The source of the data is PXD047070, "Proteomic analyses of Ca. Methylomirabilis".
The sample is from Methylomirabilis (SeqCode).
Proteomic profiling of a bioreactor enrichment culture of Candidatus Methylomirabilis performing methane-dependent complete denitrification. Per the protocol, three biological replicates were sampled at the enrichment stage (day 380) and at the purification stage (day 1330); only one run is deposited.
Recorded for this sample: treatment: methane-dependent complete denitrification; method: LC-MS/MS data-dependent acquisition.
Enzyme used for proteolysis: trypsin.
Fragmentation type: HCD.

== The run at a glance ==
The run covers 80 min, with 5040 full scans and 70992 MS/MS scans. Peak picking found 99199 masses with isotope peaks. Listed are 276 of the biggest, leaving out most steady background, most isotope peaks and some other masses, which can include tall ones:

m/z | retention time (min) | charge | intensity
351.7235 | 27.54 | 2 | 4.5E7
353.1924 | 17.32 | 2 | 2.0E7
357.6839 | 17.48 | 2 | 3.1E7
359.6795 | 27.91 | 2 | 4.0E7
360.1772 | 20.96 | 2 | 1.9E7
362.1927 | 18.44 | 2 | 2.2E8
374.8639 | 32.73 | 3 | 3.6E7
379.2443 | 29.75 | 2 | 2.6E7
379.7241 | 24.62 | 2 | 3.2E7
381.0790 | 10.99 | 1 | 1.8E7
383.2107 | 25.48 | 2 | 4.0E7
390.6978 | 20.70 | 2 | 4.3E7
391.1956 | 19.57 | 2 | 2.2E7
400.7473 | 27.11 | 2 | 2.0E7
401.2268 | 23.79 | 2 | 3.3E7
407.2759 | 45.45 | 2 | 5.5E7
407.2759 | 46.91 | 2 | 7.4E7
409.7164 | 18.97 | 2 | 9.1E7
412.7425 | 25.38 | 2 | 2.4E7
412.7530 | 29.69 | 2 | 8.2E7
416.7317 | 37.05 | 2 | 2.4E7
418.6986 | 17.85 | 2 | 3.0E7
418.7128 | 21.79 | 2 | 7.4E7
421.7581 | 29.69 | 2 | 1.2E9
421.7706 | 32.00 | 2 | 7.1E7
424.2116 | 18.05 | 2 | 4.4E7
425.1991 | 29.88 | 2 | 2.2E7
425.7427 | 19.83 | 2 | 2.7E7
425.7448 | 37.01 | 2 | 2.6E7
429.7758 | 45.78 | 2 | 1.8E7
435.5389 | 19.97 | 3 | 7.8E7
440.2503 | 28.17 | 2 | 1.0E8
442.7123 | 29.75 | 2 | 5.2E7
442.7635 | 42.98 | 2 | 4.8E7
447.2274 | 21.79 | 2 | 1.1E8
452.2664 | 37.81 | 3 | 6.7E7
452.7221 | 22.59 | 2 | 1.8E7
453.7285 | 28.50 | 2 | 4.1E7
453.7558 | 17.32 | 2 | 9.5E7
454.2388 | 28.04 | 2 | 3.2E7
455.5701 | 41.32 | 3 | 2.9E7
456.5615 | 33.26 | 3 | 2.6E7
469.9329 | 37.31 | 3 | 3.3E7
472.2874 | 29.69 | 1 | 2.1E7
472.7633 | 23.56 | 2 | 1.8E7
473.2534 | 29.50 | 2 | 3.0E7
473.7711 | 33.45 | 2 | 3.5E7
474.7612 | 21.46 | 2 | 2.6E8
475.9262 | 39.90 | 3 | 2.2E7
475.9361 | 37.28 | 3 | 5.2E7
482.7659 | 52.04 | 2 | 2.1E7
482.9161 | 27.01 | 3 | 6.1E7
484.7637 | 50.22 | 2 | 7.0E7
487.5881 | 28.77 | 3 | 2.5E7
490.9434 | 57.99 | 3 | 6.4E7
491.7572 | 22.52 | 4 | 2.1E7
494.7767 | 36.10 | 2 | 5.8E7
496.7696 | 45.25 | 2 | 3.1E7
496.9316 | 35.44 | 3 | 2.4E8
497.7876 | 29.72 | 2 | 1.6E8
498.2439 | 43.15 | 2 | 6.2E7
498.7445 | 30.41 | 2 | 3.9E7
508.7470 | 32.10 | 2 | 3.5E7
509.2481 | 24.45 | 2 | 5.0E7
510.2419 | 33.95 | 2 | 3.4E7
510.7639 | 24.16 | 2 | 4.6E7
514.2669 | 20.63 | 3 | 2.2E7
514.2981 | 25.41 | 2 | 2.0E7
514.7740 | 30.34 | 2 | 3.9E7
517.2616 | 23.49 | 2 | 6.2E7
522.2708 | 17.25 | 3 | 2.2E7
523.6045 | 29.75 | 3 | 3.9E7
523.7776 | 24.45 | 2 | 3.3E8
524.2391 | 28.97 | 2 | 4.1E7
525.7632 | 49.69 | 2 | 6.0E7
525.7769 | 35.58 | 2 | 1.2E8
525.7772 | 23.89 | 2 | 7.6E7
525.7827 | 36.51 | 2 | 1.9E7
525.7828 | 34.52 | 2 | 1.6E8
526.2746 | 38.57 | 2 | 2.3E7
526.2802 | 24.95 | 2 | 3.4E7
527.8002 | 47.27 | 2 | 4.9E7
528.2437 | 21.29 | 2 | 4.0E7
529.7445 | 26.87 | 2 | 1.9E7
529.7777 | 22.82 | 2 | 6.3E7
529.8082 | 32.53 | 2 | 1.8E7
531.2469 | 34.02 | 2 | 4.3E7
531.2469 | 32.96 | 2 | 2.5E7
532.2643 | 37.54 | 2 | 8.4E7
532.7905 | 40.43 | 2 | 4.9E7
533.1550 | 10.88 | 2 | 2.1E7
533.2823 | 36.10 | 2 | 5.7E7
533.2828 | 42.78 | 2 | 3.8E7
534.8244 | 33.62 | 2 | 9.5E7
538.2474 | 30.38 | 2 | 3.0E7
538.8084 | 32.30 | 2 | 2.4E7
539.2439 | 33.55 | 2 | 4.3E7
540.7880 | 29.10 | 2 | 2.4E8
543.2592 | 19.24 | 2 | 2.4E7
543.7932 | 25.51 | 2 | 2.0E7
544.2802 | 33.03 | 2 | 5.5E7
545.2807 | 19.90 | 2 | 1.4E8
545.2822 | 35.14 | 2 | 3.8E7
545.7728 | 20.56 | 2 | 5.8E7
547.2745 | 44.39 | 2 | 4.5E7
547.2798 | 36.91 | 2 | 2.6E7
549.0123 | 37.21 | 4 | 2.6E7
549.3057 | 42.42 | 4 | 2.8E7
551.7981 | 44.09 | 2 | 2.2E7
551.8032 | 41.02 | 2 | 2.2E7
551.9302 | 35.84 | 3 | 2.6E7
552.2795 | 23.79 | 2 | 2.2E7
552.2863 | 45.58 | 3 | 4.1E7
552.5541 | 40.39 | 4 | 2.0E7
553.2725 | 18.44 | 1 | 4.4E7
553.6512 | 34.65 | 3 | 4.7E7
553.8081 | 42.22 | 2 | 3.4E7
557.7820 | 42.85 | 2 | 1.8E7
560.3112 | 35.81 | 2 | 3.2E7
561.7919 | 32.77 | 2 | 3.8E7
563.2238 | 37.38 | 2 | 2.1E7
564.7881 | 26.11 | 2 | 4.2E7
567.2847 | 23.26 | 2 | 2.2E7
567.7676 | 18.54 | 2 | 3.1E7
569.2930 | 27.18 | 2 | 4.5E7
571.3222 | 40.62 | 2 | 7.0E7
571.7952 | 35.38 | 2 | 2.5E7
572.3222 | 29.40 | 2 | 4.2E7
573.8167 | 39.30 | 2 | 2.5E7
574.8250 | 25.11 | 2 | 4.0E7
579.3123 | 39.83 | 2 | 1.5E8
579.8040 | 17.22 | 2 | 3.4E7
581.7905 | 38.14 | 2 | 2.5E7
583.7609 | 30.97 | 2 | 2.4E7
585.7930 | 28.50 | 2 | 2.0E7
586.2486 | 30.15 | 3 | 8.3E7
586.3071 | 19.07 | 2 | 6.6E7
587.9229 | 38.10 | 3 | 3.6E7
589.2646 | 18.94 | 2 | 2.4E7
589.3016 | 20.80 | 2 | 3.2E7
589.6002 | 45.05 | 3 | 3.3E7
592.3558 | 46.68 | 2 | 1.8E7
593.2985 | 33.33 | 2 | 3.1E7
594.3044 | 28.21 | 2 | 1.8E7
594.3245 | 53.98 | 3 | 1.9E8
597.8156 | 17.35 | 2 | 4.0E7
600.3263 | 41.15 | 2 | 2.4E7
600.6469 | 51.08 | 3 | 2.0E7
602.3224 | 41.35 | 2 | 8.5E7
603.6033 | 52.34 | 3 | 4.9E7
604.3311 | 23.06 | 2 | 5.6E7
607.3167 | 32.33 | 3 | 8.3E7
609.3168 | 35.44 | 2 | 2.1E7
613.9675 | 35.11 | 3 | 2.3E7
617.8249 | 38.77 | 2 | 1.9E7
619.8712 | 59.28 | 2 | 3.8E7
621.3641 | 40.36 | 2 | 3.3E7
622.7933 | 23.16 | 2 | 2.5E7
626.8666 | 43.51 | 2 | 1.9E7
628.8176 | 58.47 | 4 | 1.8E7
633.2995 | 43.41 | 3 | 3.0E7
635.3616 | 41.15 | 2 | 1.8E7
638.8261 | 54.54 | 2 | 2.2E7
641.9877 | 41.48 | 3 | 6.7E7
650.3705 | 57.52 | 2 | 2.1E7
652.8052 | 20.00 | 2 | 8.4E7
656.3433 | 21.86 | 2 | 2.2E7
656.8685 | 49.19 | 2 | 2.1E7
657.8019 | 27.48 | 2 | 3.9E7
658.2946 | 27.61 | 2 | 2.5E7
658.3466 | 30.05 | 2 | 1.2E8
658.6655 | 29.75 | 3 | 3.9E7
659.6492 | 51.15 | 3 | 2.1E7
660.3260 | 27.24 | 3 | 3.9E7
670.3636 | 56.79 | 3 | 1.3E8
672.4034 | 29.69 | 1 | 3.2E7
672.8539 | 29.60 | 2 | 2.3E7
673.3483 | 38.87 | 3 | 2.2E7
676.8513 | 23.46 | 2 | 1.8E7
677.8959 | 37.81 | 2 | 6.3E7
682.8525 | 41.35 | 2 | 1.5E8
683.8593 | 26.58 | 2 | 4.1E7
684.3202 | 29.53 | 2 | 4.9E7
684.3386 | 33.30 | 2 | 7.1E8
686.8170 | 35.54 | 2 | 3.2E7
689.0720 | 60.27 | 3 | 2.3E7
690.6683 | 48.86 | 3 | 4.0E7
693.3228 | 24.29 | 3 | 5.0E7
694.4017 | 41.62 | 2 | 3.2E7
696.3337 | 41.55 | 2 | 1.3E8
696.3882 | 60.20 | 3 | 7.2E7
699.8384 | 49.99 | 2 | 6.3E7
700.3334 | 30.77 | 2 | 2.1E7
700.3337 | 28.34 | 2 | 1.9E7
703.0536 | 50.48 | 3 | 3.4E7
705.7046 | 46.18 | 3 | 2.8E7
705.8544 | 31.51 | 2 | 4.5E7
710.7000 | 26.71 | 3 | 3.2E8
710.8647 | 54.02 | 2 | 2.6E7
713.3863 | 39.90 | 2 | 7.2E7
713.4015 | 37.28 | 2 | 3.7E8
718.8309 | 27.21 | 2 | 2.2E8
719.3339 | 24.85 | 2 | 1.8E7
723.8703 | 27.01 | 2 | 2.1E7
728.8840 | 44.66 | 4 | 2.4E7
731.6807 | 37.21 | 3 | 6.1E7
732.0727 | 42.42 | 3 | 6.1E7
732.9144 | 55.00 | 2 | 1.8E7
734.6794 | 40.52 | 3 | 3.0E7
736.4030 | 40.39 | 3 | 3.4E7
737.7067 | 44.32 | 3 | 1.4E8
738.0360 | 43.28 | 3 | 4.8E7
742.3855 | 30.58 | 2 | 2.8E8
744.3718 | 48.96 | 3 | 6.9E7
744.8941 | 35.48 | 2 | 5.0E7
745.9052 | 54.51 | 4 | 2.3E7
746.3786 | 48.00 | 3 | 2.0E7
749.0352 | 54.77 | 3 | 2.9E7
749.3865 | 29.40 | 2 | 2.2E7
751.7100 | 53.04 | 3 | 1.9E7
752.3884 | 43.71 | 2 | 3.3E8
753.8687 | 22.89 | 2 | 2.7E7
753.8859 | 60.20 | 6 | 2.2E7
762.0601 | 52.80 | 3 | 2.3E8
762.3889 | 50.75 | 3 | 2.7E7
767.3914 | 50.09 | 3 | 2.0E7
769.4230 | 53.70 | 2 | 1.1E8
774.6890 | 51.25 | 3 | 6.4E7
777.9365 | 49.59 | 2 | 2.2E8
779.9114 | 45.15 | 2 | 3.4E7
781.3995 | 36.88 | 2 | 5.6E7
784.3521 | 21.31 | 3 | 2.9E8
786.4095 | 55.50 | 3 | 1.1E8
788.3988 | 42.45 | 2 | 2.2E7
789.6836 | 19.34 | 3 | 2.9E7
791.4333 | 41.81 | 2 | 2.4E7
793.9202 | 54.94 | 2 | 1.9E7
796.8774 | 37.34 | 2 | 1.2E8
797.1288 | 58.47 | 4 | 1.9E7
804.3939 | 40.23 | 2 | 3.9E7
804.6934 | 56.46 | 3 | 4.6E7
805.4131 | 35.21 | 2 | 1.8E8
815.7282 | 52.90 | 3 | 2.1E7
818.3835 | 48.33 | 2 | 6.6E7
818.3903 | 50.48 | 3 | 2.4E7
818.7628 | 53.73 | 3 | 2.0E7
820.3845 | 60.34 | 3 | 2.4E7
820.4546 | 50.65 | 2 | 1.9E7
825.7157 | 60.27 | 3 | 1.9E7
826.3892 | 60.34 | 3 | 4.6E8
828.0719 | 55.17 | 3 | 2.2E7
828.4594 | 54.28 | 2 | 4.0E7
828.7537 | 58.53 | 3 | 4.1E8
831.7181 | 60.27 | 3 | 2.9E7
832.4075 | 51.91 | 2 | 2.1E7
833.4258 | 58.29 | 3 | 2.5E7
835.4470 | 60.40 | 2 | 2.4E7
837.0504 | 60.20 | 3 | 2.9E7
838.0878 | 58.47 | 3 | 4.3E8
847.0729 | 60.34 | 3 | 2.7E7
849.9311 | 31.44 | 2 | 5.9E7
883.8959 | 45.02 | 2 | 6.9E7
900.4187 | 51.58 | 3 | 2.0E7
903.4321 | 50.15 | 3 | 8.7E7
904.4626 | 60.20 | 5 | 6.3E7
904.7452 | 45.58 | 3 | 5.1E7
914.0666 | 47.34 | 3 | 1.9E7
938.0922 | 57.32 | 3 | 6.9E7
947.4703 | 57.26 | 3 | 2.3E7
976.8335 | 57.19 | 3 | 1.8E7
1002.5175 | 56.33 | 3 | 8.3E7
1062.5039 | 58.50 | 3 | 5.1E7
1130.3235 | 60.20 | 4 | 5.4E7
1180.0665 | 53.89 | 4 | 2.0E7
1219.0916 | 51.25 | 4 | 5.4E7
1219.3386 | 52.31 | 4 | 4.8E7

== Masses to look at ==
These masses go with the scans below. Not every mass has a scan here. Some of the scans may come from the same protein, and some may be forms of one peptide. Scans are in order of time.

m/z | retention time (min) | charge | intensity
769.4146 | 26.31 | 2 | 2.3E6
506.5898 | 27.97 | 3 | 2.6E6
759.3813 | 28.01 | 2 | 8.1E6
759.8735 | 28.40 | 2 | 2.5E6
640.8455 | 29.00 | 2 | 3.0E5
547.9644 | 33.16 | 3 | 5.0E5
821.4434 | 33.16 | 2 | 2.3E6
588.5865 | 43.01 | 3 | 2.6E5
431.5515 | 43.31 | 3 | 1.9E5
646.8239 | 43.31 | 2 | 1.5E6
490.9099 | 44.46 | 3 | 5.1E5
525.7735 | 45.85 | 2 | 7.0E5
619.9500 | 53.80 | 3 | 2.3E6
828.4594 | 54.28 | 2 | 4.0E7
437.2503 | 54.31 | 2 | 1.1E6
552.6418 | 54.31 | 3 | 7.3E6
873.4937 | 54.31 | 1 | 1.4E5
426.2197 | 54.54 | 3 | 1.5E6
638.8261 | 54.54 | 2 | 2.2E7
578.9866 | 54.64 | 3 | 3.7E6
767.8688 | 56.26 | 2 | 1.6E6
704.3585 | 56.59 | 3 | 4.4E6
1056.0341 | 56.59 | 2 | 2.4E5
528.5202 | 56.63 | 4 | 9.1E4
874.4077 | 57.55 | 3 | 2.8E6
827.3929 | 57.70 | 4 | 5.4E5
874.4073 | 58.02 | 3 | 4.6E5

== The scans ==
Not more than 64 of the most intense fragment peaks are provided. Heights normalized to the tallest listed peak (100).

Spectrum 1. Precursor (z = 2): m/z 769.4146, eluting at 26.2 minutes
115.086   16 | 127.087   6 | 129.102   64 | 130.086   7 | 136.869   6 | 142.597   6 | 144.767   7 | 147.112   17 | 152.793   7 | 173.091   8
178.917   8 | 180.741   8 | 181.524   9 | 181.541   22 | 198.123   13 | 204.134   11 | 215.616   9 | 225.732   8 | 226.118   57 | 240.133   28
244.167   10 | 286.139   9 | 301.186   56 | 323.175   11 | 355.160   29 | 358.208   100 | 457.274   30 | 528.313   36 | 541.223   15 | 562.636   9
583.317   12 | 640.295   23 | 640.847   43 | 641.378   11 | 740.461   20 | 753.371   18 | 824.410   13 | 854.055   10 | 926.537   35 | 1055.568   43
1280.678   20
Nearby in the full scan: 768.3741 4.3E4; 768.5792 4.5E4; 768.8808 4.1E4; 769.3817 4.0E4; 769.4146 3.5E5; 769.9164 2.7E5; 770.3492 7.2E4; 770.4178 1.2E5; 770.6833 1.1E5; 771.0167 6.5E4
Assigned peaks: y1 147.112; y2 204.134; y3 301.186; y4 358.208; y5 457.274; y6 528.313; y8 740.461; y10 926.537; y11 1055.568; y13 1280.678; y13(2+) 640.847; y1-18 129.102; y1-17 130.086; y12-18(2+) 583.317; b2-18 240.133; internal PQ-28 198.123; internal PQ 226.118; internal GEV 286.139; internal PQE 355.160; internal PQEGE 541.223; internal PQEGEV 640.295
Candidate: EKPQEGEVIAVGPGK (99%)
Protein: Co-chaperonin GroES (groS, D5MJE4, Methylomirabilis oxygeniifera)

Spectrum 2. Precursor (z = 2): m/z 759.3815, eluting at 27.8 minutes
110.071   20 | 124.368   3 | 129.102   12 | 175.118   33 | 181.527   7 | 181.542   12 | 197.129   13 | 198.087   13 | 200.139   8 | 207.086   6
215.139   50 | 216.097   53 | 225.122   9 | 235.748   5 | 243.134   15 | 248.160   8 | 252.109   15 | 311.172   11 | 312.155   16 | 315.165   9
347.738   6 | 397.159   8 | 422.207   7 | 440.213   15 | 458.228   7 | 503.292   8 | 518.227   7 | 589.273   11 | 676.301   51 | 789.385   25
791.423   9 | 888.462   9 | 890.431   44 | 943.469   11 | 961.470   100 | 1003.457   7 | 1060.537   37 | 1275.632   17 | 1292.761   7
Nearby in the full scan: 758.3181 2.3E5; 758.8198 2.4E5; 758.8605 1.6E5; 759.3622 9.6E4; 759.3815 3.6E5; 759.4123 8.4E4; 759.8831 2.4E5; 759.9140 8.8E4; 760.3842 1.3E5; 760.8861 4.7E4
Assigned peaks: y1 175.118; y4 518.227; y5 589.273; y6 676.301; y7 789.385; y8 890.431; y9 961.470; y10 1060.537; y12 1275.632; b2 243.134; b4 458.228; y9-18 943.469; b2-18 225.122; b3-18 312.155; b4-18 440.213; a2 215.139; internal SQ-18 198.087; internal SQ 216.097; internal SQV 315.165
Candidate: EISQVATISANNDR (99%)
Protein: Chaperonin GroEL (groEL, A0A564ZLJ9, Candidatus Methylomirabilis)

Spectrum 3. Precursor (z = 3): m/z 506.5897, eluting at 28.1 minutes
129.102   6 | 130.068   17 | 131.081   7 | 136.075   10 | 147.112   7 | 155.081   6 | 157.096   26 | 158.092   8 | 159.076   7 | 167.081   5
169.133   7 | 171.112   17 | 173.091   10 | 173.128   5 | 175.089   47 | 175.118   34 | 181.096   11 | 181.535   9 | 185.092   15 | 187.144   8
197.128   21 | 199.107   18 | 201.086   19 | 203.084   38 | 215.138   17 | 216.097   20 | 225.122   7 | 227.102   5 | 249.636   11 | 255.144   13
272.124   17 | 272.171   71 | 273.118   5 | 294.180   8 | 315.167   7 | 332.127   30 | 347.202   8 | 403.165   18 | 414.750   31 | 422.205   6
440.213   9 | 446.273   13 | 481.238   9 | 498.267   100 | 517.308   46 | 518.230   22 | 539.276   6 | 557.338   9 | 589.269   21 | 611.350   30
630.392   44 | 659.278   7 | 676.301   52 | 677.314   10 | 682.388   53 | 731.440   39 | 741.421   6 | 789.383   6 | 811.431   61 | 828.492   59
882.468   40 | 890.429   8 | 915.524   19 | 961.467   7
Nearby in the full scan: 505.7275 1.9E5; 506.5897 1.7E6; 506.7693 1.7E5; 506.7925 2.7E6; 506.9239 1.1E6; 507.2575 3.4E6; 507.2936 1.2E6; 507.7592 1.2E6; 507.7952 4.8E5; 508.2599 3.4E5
Same neutral mass as scan 2, in a different charge state and at about the same time. Shared peaks include scan 2's y1, y4, y5, y6, y7, y8 and y9.
Assigned peaks: y1 175.118; y4 518.230; y5 589.269; y6 676.301; y7 789.383; y8 890.429; y9 961.467; y9(2+) 481.238; y1-17 158.092; y2-17 273.118; y6-17 659.278; b2-18 225.122; b4-18 440.213; b5-18 539.276; a2 215.138
Candidate: EISQVATISANNDR (99%)
Protein: Chaperonin GroEL (groEL, A0A564ZLJ9, Candidatus Methylomirabilis)

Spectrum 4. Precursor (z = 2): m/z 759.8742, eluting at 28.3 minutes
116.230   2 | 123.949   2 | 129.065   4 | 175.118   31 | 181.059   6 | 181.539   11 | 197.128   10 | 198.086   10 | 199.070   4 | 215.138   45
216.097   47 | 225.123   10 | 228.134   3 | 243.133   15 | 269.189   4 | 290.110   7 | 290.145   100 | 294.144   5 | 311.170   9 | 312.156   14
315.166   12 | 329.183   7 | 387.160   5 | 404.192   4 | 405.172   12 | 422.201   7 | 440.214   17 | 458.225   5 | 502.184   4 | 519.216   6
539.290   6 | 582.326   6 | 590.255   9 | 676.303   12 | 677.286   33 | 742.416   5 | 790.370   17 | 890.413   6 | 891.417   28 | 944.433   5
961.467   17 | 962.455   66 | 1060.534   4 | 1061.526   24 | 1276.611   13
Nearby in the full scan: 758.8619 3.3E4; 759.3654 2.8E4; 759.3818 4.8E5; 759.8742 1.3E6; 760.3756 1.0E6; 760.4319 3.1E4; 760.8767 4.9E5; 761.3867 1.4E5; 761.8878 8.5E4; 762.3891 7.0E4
Relative to scan 2, this peptide measures about 0.99 Da heavier. Recurring here: scan 2's b2, b4 and y1. Shifted by that mass: scan 2's y4 to 519.216, y5 to 590.255, y6 to 677.286, y7 to 790.370, y8 to 891.417.
Assigned peaks: y1 175.118; y2 290.145; y3 405.172; y4 519.216; y5 590.255; y6 677.286; y7 790.370; y8 891.417; y9 962.455; y10 1061.526; y12 1276.611; b2 243.133; b4 458.225; y3-18 387.160; y4-17 502.184; y9-18 944.433; b2-18 225.123; b3-18 312.156; b4-18 440.214; b5-18 539.290; a2 215.138; internal SQ-18 198.086; internal SQ 216.097; internal QV 228.134; internal ISQ-18 311.170; internal SQV 315.166; internal ISQ 329.183
Candidate: EISQVATISANN[+0.9840]DR (90%); else EISQVATISAN[+0.9840]NDR (5%)
Too few site-determining ions to place the modification firmly.
Protein: Chaperonin GroEL (groEL, A0A564ZLJ9, Candidatus Methylomirabilis)

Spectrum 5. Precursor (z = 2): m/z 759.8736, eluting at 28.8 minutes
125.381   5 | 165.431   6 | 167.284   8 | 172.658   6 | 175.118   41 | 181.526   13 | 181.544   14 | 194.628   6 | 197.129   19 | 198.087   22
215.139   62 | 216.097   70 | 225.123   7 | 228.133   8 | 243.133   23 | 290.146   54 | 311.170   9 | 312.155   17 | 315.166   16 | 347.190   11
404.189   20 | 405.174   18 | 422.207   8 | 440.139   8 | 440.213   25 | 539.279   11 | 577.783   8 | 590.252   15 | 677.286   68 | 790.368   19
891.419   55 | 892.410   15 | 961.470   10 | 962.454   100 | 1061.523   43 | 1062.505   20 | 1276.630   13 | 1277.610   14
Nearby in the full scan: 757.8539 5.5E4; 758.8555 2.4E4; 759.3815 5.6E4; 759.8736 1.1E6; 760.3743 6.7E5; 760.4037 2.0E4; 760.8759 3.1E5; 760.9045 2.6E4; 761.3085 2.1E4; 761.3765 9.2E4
Same precursor as scan 4. The peaks in common include scan 4's y2, y3, y5, y6, y7, y8, y9 and y10.
Assigned peaks: y1 175.118; y2 290.146; y3 405.174; y5 590.252; y6 677.286; y7 790.368; y8 891.419; y9 962.454; y10 1061.523; b2 243.133; b2-18 225.123; b3-18 312.155; b4-18 440.213; b5-18 539.279; a2 215.139; internal SQ-18 198.087; internal SQ 216.097; internal QV 228.133; internal SQV 315.166
Candidate: EISQVATISANN[+0.9840]DR (85%); else EISQVATISAN[+0.9840]NDR (10%)
Too few site-determining ions to place the modification firmly.
Protein: Chaperonin GroEL (groEL, A0A564ZLJ9, Candidatus Methylomirabilis)

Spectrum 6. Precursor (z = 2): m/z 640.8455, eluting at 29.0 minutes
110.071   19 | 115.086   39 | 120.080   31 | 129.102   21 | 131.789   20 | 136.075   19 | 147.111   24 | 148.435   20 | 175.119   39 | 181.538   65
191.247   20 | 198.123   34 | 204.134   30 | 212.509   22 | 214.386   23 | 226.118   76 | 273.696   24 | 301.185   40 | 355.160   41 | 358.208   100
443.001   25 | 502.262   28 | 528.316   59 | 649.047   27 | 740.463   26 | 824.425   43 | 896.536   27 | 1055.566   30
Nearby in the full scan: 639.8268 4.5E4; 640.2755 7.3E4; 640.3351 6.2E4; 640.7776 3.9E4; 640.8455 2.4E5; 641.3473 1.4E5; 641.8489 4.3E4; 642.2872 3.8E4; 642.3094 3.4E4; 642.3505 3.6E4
Compared with scan 1, the neutral mass is about 257.14 Da lighter. Shared peaks include scan 1's y1, y2, y3, y4, y6, y8 and y11.
Assigned peaks: y1 147.111; y2 204.134; y3 301.185; y4 358.208; y6 528.316; y8 740.463; y11 1055.566; b2 226.118; b3 355.160; b8 824.425; y1-18 129.102; a2 198.123
Candidate: PQEGEVIAVGPGK (99%)
Protein: Co-chaperonin GroES (groS, D5MJE4, Methylomirabilis oxygeniifera)

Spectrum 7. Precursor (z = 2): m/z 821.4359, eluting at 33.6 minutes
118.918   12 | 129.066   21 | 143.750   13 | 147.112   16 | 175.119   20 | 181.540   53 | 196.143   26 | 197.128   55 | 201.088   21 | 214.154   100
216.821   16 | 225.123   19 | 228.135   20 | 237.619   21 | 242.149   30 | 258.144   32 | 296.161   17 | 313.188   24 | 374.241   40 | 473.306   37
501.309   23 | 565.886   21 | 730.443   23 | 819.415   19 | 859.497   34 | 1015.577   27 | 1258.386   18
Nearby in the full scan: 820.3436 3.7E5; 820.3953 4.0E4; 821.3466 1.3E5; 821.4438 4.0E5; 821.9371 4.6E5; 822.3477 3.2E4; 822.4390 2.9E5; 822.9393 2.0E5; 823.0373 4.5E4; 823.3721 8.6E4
Assigned peaks: y1 147.112; y3 374.241; y4 473.306; y7 730.443; y8 859.497; y10 1015.577; b2 242.149; b3 313.188; y2-17 258.144; b2-17 225.123; b3-17 296.161; a2 214.154; internal AG 129.066; internal AE 201.088; internal VQ 228.135
Candidate: QIAENAGVEGSIVVQK (90%)
Protein: Chaperonin GroEL (groEL, A0A564ZLJ9, Candidatus Methylomirabilis)

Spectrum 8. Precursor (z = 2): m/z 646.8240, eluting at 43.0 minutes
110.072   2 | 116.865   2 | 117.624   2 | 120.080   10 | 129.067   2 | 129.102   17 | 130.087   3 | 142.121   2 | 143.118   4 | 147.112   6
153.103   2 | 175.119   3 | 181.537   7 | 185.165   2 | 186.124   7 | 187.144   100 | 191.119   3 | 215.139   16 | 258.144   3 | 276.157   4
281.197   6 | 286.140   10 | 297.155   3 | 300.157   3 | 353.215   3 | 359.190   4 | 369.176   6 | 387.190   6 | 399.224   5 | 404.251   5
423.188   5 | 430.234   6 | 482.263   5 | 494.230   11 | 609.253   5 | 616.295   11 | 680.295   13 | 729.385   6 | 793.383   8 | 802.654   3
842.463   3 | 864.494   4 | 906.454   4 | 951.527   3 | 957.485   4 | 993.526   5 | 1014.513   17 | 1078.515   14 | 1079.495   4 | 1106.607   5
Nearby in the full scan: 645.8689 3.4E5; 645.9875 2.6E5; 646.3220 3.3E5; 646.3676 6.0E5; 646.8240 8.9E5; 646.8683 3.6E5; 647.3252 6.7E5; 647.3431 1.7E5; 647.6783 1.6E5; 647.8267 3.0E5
Assigned peaks: y1 147.112; y2 276.157; y3 423.188; y4 494.230; y5 609.253; y6 680.295; y7 793.383; y8 906.454; y10 1078.515; b2 215.139; b4 387.190; y1-18 129.102; y1-17 130.087; y2-18 258.144; y4-64 430.234; y6-64 616.295; y7-64 729.385; y8-64 842.463; y10-64 1014.513; b4-18 369.176; b5-18 482.263; a2 187.144; internal IGD 286.140; internal IAD 300.157; internal IGDL 399.224
Candidate: TIGDLIADAM[+15.9949]EK (99%)
Protein: Chaperonin GroEL (groEL, A0A564ZLJ9, Candidatus Methylomirabilis)

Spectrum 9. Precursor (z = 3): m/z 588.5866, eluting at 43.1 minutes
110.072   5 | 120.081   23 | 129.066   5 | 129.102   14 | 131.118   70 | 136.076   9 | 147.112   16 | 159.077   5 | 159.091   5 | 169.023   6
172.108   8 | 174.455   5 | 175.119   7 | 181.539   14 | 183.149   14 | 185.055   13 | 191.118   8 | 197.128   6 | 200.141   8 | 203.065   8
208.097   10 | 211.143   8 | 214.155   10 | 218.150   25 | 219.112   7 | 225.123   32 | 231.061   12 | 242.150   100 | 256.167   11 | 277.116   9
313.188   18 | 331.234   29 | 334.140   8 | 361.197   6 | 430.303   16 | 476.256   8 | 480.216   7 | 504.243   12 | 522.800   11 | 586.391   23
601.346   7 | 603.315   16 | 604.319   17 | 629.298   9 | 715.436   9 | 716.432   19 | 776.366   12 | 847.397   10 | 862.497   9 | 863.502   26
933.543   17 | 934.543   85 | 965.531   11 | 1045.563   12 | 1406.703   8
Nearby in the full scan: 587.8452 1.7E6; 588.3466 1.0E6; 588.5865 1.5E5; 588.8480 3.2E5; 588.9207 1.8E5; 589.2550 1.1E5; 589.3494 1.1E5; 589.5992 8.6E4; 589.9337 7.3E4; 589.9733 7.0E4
Assigned peaks: y1 175.119; y2 361.197; y4 629.298; y5 776.366; y6 847.397; b2 231.061; a2 203.065; imm(H) 110.072; imm(F) 120.081; imm(W) 159.091
Candidate: DDENIN[+0.9840]SQAFMHWR (40%); else DDEN[+0.9840]INSQAFMHWR (35%); else DDENINSQ[+0.9840]AFMHWR (5%); else something else (20%)
Protein: ribulose-bisphosphate carboxylase (rbcL, A0A564ZKZ7, Candidatus Methylomirabilis), if the peptide is right

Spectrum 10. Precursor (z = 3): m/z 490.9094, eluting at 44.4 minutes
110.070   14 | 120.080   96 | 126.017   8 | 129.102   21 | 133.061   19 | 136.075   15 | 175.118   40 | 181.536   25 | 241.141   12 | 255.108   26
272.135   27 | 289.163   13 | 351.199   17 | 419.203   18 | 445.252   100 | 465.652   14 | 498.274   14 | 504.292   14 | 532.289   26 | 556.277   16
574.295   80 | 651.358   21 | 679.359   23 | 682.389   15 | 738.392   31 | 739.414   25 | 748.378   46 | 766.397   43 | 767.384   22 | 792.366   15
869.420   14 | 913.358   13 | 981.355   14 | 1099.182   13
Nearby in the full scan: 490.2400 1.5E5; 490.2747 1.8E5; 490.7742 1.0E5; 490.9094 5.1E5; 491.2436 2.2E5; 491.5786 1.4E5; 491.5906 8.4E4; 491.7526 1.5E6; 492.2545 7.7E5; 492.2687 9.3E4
Assigned peaks: y1 175.118; y2 289.163; y4 445.252; y5 574.295; y7 792.366; b2 272.135; b3 419.203; b4 532.289; b5 679.359; b2-17 255.108; a4 504.292; a5 651.358; imm(F) 120.080
Candidate: DRFLFAM[+15.9949]EGVNR (98%)
Protein: ribulose-bisphosphate carboxylase (rbcL, A0A564ZKZ7, Candidatus Methylomirabilis)

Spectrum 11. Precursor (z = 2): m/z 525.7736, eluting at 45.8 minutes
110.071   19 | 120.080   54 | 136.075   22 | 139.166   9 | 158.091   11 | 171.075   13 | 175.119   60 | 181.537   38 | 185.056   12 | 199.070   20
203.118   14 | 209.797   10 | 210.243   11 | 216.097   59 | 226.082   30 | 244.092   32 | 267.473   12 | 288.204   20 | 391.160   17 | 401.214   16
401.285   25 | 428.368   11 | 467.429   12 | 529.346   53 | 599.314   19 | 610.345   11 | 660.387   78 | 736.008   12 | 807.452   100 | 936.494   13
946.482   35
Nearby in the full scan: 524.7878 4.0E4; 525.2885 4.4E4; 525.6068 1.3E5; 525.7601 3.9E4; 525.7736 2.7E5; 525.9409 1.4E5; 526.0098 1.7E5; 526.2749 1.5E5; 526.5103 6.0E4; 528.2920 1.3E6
Assigned peaks: y1 175.119; y2 288.204; y3 401.285; y4 529.346; y5 660.387; y6 807.452; y7 936.494; b2 244.092; b3 391.160; y1-17 158.091; b2-18 226.082; a2 216.097; imm(F) 120.080
Candidate: NEFMQLIR (99%)
Protein: GTP cyclohydrolase 1 (folE, D5ML96, Methylomirabilis oxygeniifera)

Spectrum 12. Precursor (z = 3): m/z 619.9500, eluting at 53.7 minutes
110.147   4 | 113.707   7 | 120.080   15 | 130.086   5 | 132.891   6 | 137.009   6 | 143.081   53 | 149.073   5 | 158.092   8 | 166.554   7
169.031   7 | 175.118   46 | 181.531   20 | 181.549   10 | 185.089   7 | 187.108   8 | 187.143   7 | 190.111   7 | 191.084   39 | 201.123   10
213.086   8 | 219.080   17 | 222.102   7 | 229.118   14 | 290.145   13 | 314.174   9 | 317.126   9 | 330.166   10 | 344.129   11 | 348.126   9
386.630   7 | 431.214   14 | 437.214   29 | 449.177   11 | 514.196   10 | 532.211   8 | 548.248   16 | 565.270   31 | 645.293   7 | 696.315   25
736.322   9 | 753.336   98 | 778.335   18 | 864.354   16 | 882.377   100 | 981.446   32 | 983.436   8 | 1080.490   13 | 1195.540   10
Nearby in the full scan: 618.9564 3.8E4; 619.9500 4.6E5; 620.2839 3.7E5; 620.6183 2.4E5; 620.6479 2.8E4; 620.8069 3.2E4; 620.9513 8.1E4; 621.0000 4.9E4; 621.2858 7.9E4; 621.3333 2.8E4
Assigned peaks: y1 175.118; y2 290.145; y3 437.214; y4 565.270; y5 696.315; y6 753.336; y7 882.377; y8 981.446; y10 1195.540; b2 219.080; b3 348.126; b7 778.335; y1-17 158.092; y4-17 548.248; b5-18 532.211; b6-18 645.293; a2 191.084; internal LD-28 201.123; internal LD 229.118; internal GMQ 317.126; internal TLD 330.166; internal TTLD 431.214; imm(F) 120.080
Candidate: SMETTLDVVEGMQFDR (99%)
Protein: Chaperonin GroEL (groEL, A0A564ZLJ9, Candidatus Methylomirabilis)

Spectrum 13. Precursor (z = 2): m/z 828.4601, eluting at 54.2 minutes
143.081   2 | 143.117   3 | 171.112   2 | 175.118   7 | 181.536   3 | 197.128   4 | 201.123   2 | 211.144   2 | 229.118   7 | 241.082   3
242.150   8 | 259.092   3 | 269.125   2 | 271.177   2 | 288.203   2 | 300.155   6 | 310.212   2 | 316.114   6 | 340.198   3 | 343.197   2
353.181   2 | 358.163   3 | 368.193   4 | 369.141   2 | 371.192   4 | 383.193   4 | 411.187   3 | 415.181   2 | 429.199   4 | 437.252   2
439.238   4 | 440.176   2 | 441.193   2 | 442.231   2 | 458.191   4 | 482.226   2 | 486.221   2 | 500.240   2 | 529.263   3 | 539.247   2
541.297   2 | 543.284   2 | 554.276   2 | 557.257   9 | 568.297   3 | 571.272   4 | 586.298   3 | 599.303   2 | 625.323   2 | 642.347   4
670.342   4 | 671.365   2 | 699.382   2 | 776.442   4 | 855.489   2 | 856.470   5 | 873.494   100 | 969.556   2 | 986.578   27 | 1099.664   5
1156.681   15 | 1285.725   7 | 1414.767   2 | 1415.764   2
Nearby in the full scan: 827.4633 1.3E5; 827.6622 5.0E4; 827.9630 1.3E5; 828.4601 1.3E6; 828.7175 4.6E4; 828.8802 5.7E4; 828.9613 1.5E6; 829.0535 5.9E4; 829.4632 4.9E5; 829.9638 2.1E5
Assigned peaks: y1 175.118; y2 288.203; y8 776.442; y9 873.494; y9(2+) 437.252; y10 986.578; y11 1099.664; y12 1156.681; y13 1285.725; y14 1414.767; b2 143.081; b3 242.150; b4 371.192; b5 500.240; b6 557.257; b7 670.342; y2-17 271.177; y9-17 856.470; y10-17 969.556; y14-17(2+) 699.382; b4-18 353.181; b5-18 482.226; b6-18 539.247; a4 343.197; a6 529.263; a7 642.347; internal AV-28 143.117; internal AV 171.112; internal VE-28 201.123; internal IP 211.144; internal VE 229.118; internal EE-18 241.082; internal EE 259.092; internal PGGG 269.125; internal AVE 300.155; internal EEG 316.114; internal VEE 358.163; internal PGGGV 368.193; internal VEEG 415.181; internal AVEE 429.199; y14 M+1 1415.764
Candidate: AAVEEGIIPGGGVAFLR (99%)
Protein: Chaperonin GroEL (groEL, A0A564ZLJ9, Candidatus Methylomirabilis)

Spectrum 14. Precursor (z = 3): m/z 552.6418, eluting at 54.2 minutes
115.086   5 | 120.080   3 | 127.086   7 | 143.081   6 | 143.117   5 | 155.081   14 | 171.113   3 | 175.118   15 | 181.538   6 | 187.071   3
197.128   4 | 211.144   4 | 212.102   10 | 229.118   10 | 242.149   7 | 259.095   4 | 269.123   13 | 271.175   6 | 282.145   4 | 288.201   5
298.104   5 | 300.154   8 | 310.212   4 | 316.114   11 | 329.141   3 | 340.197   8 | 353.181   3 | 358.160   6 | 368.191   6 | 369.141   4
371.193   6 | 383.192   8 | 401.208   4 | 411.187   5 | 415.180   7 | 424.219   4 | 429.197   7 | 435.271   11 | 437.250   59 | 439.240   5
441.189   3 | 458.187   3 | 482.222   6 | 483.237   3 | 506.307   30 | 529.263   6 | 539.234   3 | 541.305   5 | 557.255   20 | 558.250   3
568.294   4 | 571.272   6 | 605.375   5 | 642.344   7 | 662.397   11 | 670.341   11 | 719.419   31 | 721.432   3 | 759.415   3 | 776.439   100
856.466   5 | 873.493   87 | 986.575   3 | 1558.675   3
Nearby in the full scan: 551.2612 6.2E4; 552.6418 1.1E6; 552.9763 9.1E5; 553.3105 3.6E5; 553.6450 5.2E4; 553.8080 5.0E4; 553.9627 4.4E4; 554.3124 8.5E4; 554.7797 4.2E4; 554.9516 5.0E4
Same neutral mass as scan 13, at another charge and at about the same time. Recurring here: scan 13's b6, b7, y1, y2, y8, y9, y9(2+) and y10.
Assigned peaks: y1 175.118; y2 288.201; y3 435.271; y4 506.307; y5 605.375; y6 662.397; y7 719.419; y8 776.439; y9 873.493; y9(2+) 437.250; y10 986.575; b2 143.081; b3 242.149; b4 371.193; b6 557.255; b7 670.341; y2-17 271.175; y8-17 759.415; y9-17 856.466; b4-18 353.181; b5-18 482.222; a2 115.086; a6 529.263; a7 642.344; internal PG-28 127.086; internal AV-28 143.117; internal PG 155.081; internal AV 171.113; internal EG 187.071; internal IP 211.144; internal PGG 212.102; internal VE 229.118; internal PGGG 269.123; internal AVE-18 282.145; internal EEG-18 298.104; internal AVE 300.154; internal EEG 316.114; internal VEE 358.160; internal PGGGV 368.191; internal VEEG 415.180; internal AVEE 429.197; imm(F) 120.080
Candidate: AAVEEGIIPGGGVAFLR (99%)
Protein: Chaperonin GroEL (groEL, A0A564ZLJ9, Candidatus Methylomirabilis)

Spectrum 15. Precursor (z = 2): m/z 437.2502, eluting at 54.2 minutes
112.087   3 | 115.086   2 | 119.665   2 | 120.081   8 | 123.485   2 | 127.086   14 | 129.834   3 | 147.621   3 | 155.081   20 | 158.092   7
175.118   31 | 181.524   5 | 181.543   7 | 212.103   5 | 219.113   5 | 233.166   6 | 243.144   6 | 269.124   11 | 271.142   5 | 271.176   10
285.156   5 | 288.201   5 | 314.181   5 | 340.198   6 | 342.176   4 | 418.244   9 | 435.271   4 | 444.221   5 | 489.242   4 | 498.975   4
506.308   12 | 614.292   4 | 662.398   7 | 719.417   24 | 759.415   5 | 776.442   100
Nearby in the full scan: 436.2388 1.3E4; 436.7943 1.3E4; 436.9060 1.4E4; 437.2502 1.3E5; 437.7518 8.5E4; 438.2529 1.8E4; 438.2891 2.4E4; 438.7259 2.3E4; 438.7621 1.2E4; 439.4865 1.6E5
Against scan 14, this peptide measures about 782.42 Da lighter. The two peak together, so the shorter may have broken off the longer in the ion source. Recurring here: scan 14's y1, y2, y3, y4, y6, y7 and y8.
Assigned peaks: y1 175.118; y2 288.201; y3 435.271; y4 506.308; y6 662.398; y7 719.417; y8 776.442; b2 155.081; b3 212.103; b4 269.124; y1-17 158.092; y2-17 271.176; y3-17 418.244; y8-17 759.415; a2 127.086; internal AF 219.113; internal GGVA 285.156; imm(R-17) 112.087; imm(F) 120.081
Candidate: PGGGVAFLR (99%)
Protein: Chaperonin GroEL (groEL, A0A564ZLJ9, Candidatus Methylomirabilis)

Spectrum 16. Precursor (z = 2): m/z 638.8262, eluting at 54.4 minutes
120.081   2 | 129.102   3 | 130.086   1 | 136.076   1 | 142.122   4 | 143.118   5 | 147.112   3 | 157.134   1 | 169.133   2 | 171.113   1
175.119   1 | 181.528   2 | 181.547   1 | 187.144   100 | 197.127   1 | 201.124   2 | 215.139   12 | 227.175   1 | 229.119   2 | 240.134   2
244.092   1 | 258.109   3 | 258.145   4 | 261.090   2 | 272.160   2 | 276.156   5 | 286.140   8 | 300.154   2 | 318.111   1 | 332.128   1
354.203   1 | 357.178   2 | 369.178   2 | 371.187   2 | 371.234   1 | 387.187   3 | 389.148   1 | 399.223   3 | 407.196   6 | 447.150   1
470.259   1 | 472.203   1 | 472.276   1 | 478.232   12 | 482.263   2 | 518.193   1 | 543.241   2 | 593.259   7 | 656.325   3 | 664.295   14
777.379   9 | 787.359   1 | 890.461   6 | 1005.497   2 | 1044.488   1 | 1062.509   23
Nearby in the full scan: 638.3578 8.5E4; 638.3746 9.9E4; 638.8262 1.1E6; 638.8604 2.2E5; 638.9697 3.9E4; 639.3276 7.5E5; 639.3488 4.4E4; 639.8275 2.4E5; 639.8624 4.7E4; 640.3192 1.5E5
Compared with scan 8, this peptide measures about 16.00 Da lighter. Shared peaks include scan 8's b2, b4, y1 and y2. Shifted by that mass: scan 8's y3 to 407.196, y4 to 478.232, y5 to 593.259, y6 to 664.295, y7 to 777.379.
Assigned peaks: y1 147.112; y2 276.156; y3 407.196; y4 478.232; y5 593.259; y6 664.295; y7 777.379; y8 890.461; y9 1005.497; y10 1062.509; b2 215.139; b3 272.160; b4 387.187; y1-18 129.102; y1-17 130.086; y2-18 258.145; b2-18 197.127; b4-18 369.178; b5-18 482.263; a2 187.144; internal IG-28 143.118; internal IG 171.113; internal DL-28 201.124; internal LI 227.175; internal DL 229.119; internal ADA 258.109; internal ME 261.090; internal IGD 286.140; internal IAD 300.154; internal DAM 318.111; internal AME 332.128; internal ADAM 389.148; internal IGDL 399.223; internal DAME 447.150
Candidate: TIGDLIADAMEK (99%)
Protein: Chaperonin GroEL (groEL, A0A564ZLJ9, Candidatus Methylomirabilis)

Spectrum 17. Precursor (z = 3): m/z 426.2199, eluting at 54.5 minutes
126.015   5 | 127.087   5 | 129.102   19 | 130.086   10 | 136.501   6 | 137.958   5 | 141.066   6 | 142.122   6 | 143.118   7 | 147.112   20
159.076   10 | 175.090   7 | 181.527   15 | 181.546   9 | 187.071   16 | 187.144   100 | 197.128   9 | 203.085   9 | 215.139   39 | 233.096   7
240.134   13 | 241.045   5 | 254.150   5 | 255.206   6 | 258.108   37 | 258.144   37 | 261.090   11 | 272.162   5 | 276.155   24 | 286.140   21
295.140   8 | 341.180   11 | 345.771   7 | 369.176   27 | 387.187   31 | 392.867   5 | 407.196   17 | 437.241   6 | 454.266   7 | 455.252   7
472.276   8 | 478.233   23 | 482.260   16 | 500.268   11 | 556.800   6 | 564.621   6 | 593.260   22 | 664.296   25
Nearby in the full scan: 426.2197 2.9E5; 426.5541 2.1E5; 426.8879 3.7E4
The same neutral mass as scan 16, at another charge and at about the same time. Recurring here: scan 16's b3, b4, y1, y2, y3, y4, y5 and y6.
Assigned peaks: y1 147.112; y2 276.155; y3 407.196; y4 478.233; y5 593.260; y6 664.296; b2 215.139; b3 272.162; b4 387.187; b5 500.268; y1-18 129.102; y1-17 130.086; y2-18 258.144; b2-18 197.128; b3-18 254.150; b4-18 369.176; b5-18 482.260; a2 187.144; a5 472.276; internal AD-28 159.076; internal AM-28 175.090; internal AD 187.071; internal AM 203.085; internal ME-28 233.096; internal ADA 258.108; internal ME 261.090; internal IGD 286.140
Candidate: TIGDLIADAMEK (99%)
Protein: Chaperonin GroEL (groEL, A0A564ZLJ9, Candidatus Methylomirabilis)

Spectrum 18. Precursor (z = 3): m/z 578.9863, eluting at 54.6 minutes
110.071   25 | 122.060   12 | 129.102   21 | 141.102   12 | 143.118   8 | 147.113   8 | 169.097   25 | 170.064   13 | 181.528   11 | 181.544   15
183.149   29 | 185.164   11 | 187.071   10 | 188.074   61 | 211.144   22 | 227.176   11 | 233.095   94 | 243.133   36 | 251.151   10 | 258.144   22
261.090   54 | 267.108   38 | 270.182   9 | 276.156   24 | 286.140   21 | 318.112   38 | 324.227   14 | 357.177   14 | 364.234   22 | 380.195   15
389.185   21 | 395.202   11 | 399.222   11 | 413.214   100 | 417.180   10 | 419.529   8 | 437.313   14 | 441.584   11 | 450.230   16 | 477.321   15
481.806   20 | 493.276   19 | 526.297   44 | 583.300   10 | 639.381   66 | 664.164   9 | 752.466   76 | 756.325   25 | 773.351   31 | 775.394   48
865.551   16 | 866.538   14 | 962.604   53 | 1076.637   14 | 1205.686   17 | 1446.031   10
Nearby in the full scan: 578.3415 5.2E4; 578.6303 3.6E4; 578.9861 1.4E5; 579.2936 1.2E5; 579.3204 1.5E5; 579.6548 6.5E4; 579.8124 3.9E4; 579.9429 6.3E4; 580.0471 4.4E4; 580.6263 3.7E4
Assigned peaks: y1 147.113; y2 276.156; y3 413.214; y4 526.297; y5 639.381; y6 752.466; y7 865.551; y8 962.604; y8(2+) 481.806; y9 1076.637; y10 1205.686; b2 261.090; b3 318.112; b4 417.180; b7 773.351; y1-18 129.102; y2-18 258.144; y3-18 395.202; b7-17 756.325; a2 233.095; a4 389.185; internal PL-28 183.149; internal EG 187.071; internal PL 211.144; internal LI 227.176; internal LE 243.133; internal IH 251.151; internal HE 267.108; internal GVL 270.182; internal EGV 286.140; internal PLI 324.227; internal LEN 357.177; internal LIH 364.234; internal IHE 380.195; internal EGVL 399.222; internal PLIL 437.313; internal ILIH 477.321; internal LIHE 493.276; imm(H) 110.071
Candidate: MEGVLENPLILIHEK (99%)
Protein: Chaperonin GroEL (groEL, A0A564ZLJ9, Candidatus Methylomirabilis)

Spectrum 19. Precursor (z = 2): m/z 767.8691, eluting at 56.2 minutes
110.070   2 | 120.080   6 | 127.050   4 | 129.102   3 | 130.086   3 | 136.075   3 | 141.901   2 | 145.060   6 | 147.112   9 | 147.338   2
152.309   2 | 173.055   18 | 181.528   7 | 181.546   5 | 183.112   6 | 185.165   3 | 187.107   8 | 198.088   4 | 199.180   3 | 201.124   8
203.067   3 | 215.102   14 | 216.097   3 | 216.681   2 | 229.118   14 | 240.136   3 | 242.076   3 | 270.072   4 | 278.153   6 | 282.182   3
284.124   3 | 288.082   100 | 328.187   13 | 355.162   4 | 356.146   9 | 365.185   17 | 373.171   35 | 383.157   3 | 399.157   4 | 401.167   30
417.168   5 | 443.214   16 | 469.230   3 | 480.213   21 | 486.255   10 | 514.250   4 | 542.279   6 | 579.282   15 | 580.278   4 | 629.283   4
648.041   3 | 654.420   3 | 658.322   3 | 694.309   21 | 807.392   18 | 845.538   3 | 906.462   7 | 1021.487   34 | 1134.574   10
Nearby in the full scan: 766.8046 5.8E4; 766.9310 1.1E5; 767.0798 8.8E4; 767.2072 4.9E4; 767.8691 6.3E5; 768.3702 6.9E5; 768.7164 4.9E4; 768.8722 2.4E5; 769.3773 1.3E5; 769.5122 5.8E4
Assigned peaks: y1 147.112; y2 278.153; y3 365.185; y4 480.213; y5 579.282; y6 694.309; y7 807.392; y8 906.462; y9 1021.487; y10 1134.574; b2 173.055; b3 288.082; b4 401.167; b5 514.250; b6 629.283; y1-18 129.102; y1-17 130.086; b3-18 270.072; b4-18 383.157; a2 145.060; a4 373.171; a5 486.255; internal DV-28 187.107; internal DL-28 201.124; internal DS 203.067; internal DV 215.102; internal DL 229.118; internal IDV 328.187; internal DVID 443.214
Candidate: N[+0.9840]GDLIDVIDVDSMK (98%)
Protein: Putative heme D1 biosynthesis protein (NirF), involved in nitrite reductase biosynthesis (DAMO_2412, D5MIV3, Methylomirabilis oxygeniifera)

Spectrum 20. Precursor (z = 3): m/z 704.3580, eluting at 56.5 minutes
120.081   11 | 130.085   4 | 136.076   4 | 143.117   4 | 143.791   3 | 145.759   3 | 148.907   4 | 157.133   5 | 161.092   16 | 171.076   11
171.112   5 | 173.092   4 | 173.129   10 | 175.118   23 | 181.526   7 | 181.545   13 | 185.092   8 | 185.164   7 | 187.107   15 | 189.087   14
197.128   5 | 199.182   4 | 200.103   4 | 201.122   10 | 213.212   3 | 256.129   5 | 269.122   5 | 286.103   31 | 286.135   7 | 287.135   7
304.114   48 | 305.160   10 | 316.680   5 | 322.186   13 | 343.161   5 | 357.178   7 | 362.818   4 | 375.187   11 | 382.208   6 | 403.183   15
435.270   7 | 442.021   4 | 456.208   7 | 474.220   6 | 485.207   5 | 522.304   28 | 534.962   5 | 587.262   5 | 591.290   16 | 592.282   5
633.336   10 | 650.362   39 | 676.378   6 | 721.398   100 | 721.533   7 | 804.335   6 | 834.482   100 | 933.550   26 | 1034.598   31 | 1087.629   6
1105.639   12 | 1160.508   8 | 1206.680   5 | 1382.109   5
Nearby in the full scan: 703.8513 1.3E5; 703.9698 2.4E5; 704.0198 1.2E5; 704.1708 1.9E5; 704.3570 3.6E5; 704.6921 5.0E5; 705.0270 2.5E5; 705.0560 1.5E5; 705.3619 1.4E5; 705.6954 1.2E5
Assigned peaks: y1 175.118; y2 322.186; y3 435.270; y4 522.304; y5 650.362; y6 721.398; y7 834.482; y8 933.550; y9 1034.598; y10 1105.639; y11 1206.680; b2 189.087; b3 304.114; b4 403.183; b5 474.220; b9 804.335; y2-17 305.160; y5-17 633.336; y5-18(2+) 316.680; y10-18 1087.629; b2-18 171.076; b3-18 286.103; b5-18 456.208; b13-18 1160.508; a2 161.092; a4 375.187; internal VA-28 143.117; internal VA 171.112; internal TA 173.092; internal TV-28 173.129; internal AQ 200.103; internal TV 201.122; internal AQS-18 269.122; internal AQS 287.135; internal DVAG 343.161; imm(F) 120.081
Candidate: TSDVAGDGTTTATVLAQSIFR (99%)
Protein: Chaperonin GroEL (groEL, A0A564ZLJ9, Candidatus Methylomirabilis)

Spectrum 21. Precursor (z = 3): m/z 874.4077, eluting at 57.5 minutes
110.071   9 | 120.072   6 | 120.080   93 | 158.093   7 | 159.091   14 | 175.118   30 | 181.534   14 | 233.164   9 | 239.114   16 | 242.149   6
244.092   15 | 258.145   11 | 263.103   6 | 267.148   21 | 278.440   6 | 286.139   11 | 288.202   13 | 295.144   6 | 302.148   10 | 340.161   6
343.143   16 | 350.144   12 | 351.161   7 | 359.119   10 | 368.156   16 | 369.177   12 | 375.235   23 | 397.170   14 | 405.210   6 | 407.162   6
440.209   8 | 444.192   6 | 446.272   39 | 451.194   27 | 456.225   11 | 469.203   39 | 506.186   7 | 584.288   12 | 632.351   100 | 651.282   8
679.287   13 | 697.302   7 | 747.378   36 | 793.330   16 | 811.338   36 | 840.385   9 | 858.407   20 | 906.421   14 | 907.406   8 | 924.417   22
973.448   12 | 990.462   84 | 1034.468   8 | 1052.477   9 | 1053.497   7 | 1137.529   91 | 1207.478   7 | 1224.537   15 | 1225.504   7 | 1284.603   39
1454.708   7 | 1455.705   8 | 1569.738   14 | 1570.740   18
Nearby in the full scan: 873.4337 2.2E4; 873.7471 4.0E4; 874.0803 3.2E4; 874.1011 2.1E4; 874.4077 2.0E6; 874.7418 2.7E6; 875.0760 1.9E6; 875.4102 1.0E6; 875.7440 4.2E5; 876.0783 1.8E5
Assigned peaks: y1 175.118; y2 288.202; y3 375.235; y4 446.272; y5 632.351; y6 747.378; y8 990.462; y9 1137.529; y10 1284.603; y12 1454.708; y13 1569.738; b3 368.156; b4 469.203; b6 697.302; b7 811.338; b8 924.417; b9 1052.477; b11 1224.537; y1-17 158.093; y7-17 858.407; y8-17 973.448; y14-18(2+) 840.385; b3-18 350.144; b4-18 451.194; b6-18 679.287; b7-18 793.330; b7-18(2+) 397.170; b8-18 906.421; b8-17 907.406; b9-18 1034.468; a3 340.161; internal TH 239.114; internal LQ 242.149; internal QN[+0.9840] 244.092; internal FD 263.103; internal FF-28 267.148; internal N[+0.9840]GL 286.139; internal FF 295.144; internal PMN 343.143; internal DQD 359.119; internal TPMN 444.192; internal PMNL 456.225; internal FDQD 506.186; internal PMNLQ 584.288; imm(H) 110.071; imm(F) 120.080; imm(W) 159.091; y12 M+1 1455.705; y13 M+1 1570.740
Candidate: ETHTPMNLQN[+0.9840]GLFFDQDWASLR (90%)
Protein: ribulose-bisphosphate carboxylase (rbcL, A0A564ZKZ7, Candidatus Methylomirabilis)

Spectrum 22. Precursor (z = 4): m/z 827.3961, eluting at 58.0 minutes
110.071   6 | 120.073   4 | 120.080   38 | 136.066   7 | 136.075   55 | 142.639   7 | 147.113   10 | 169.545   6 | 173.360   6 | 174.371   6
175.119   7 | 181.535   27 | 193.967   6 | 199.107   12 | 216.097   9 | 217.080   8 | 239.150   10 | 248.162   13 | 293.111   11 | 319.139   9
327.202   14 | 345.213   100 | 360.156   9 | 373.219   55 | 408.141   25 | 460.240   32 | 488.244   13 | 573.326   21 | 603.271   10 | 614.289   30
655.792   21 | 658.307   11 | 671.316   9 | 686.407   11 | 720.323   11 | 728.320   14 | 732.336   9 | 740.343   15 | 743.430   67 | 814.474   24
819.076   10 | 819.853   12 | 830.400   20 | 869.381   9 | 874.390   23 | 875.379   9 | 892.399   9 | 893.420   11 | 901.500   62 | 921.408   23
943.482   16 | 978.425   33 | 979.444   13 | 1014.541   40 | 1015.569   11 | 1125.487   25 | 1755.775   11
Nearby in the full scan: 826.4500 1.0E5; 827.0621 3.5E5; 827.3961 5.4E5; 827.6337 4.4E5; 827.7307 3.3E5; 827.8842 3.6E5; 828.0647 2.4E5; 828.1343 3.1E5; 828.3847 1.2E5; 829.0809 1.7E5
Assigned peaks: y1 147.113; y2 248.162; y3 345.213; y4 460.240; y5 573.326; y6 686.407; y7 743.430; y8 814.474; b5 614.289; b6 671.316; y3-18 327.202; b2-17 239.150; b2-17(2+) 120.080; b11-18(2+) 603.271; internal PT 199.107; internal GFN 319.139; internal YED 408.141; imm(Y) 136.075
Candidate: VRENN[+0.9840]GAYGFNAETEVYEDM[+15.9949]LAAGIIDPTK at M+2 (50%); else VRENNGAYGFNAETEVYEDM[+15.9949]LAAGIIDPTK at M+3 (35%); else VREN[+0.9840]NGAYGFNAETEVYEDM[+15.9949]LAAGIIDPTK at M+2 (5%)
Deamidation and a 13C precursor both add about 1 Da.
Protein: Chaperonin GroEL (groEL, A0A564ZLJ9, Candidatus Methylomirabilis)

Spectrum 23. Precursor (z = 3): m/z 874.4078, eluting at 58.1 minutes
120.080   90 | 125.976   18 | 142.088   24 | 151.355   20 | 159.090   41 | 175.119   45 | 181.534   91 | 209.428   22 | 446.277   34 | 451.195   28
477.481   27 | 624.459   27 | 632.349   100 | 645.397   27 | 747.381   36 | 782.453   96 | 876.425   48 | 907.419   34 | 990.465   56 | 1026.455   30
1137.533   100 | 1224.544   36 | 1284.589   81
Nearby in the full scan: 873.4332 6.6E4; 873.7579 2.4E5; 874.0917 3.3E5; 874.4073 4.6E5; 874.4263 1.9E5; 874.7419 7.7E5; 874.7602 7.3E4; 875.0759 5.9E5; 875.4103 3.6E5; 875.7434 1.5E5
Same precursor as scan 21. Shared peaks include scan 21's b11, y1, y4, y5, y6, y8, y9 and y10.
Assigned peaks: y1 175.119; y4 446.277; y5 632.349; y6 747.381; y8 990.465; y9 1137.533; y10 1284.589; b11 1224.544; b4-18 451.195; imm(F) 120.080; imm(W) 159.090
Candidate: ETHTPMNLQN[+0.9840]GLFFDQDWASLR (75%); else ETHTPMN[+0.9840]LQNGLFFDQDWASLR (10%); else something else (15%)
Protein: ribulose-bisphosphate carboxylase (rbcL, A0A564ZKZ7, Candidatus Methylomirabilis)

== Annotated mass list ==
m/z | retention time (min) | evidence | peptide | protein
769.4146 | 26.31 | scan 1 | EKPQEGEVIAVGPGK | groS
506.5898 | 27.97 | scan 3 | EISQVATISANNDR | groEL
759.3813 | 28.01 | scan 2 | EISQVATISANNDR | groEL
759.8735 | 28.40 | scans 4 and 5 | EISQVATISANN[+0.9840]DR (site uncertain) | groEL
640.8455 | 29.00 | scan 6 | PQEGEVIAVGPGK | groS
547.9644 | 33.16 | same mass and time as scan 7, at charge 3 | QIAENAGVEGSIVVQK | groEL
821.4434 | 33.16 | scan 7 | QIAENAGVEGSIVVQK | groEL
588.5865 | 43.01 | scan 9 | DDENIN[+0.9840]SQAFMHWR (only a guess) | rbcL, if the peptide is right
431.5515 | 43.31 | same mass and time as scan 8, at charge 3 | TIGDLIADAM[+15.9949]EK | groEL
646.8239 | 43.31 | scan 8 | TIGDLIADAM[+15.9949]EK | groEL
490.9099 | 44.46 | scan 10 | DRFLFAM[+15.9949]EGVNR | rbcL
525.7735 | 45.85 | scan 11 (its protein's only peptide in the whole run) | NEFMQLIR | folE (rests on one peptide)
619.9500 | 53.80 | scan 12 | SMETTLDVVEGMQFDR | groEL
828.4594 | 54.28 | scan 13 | AAVEEGIIPGGGVAFLR | groEL
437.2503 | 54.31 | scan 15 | PGGGVAFLR | groEL
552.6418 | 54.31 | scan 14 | AAVEEGIIPGGGVAFLR | groEL
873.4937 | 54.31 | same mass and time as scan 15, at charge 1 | PGGGVAFLR | groEL
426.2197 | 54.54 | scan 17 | TIGDLIADAMEK | groEL
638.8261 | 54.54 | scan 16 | TIGDLIADAMEK | groEL
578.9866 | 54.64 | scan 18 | MEGVLENPLILIHEK | groEL
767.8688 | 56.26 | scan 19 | N[+0.9840]GDLIDVIDVDSMK | Putative heme D1 biosynthesis protein (NirF), involved in nitrite reductase biosynthesis (D5MIV3)
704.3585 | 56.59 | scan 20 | TSDVAGDGTTTATVLAQSIFR | groEL
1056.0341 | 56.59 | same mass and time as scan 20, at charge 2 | TSDVAGDGTTTATVLAQSIFR | groEL
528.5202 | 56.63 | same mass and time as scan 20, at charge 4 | TSDVAGDGTTTATVLAQSIFR | groEL
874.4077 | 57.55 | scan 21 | ETHTPMNLQN[+0.9840]GLFFDQDWASLR | rbcL
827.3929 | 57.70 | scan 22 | VRENN[+0.9840]GAYGFNAETEVYEDM[+15.9949]LAAGIIDPTK at M+2 (uncertain) | groEL
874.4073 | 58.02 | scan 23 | ETHTPMNLQN[+0.9840]GLFFDQDWASLR (uncertain) | rbcL

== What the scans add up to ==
- Scans 1 and 6: 2 peptides of Co-chaperonin GroES (groS, D5MJE4, Methylomirabilis oxygeniifera). These scans cover residues 33-47 of its 95 residues.
- Scans 2, 3, 4, 5, 7, 8, 12, 13, 14, 15, 16, 17, 18, 20 and 22: 9 peptides of Chaperonin GroEL (groEL, A0A564ZLJ9, Candidatus Methylomirabilis). These scans cover residues 81-101, 143-168, 182-197, 211-225, 405-421 and 452-497 of its 544 residues.
- Scans 10, 21 and 23: 2 peptides of ribulose-bisphosphate carboxylase (rbcL, A0A564ZKZ7, Candidatus Methylomirabilis). These scans cover residues 220-231 and 354-375 of its 487 residues. Scan 9 may belong here too.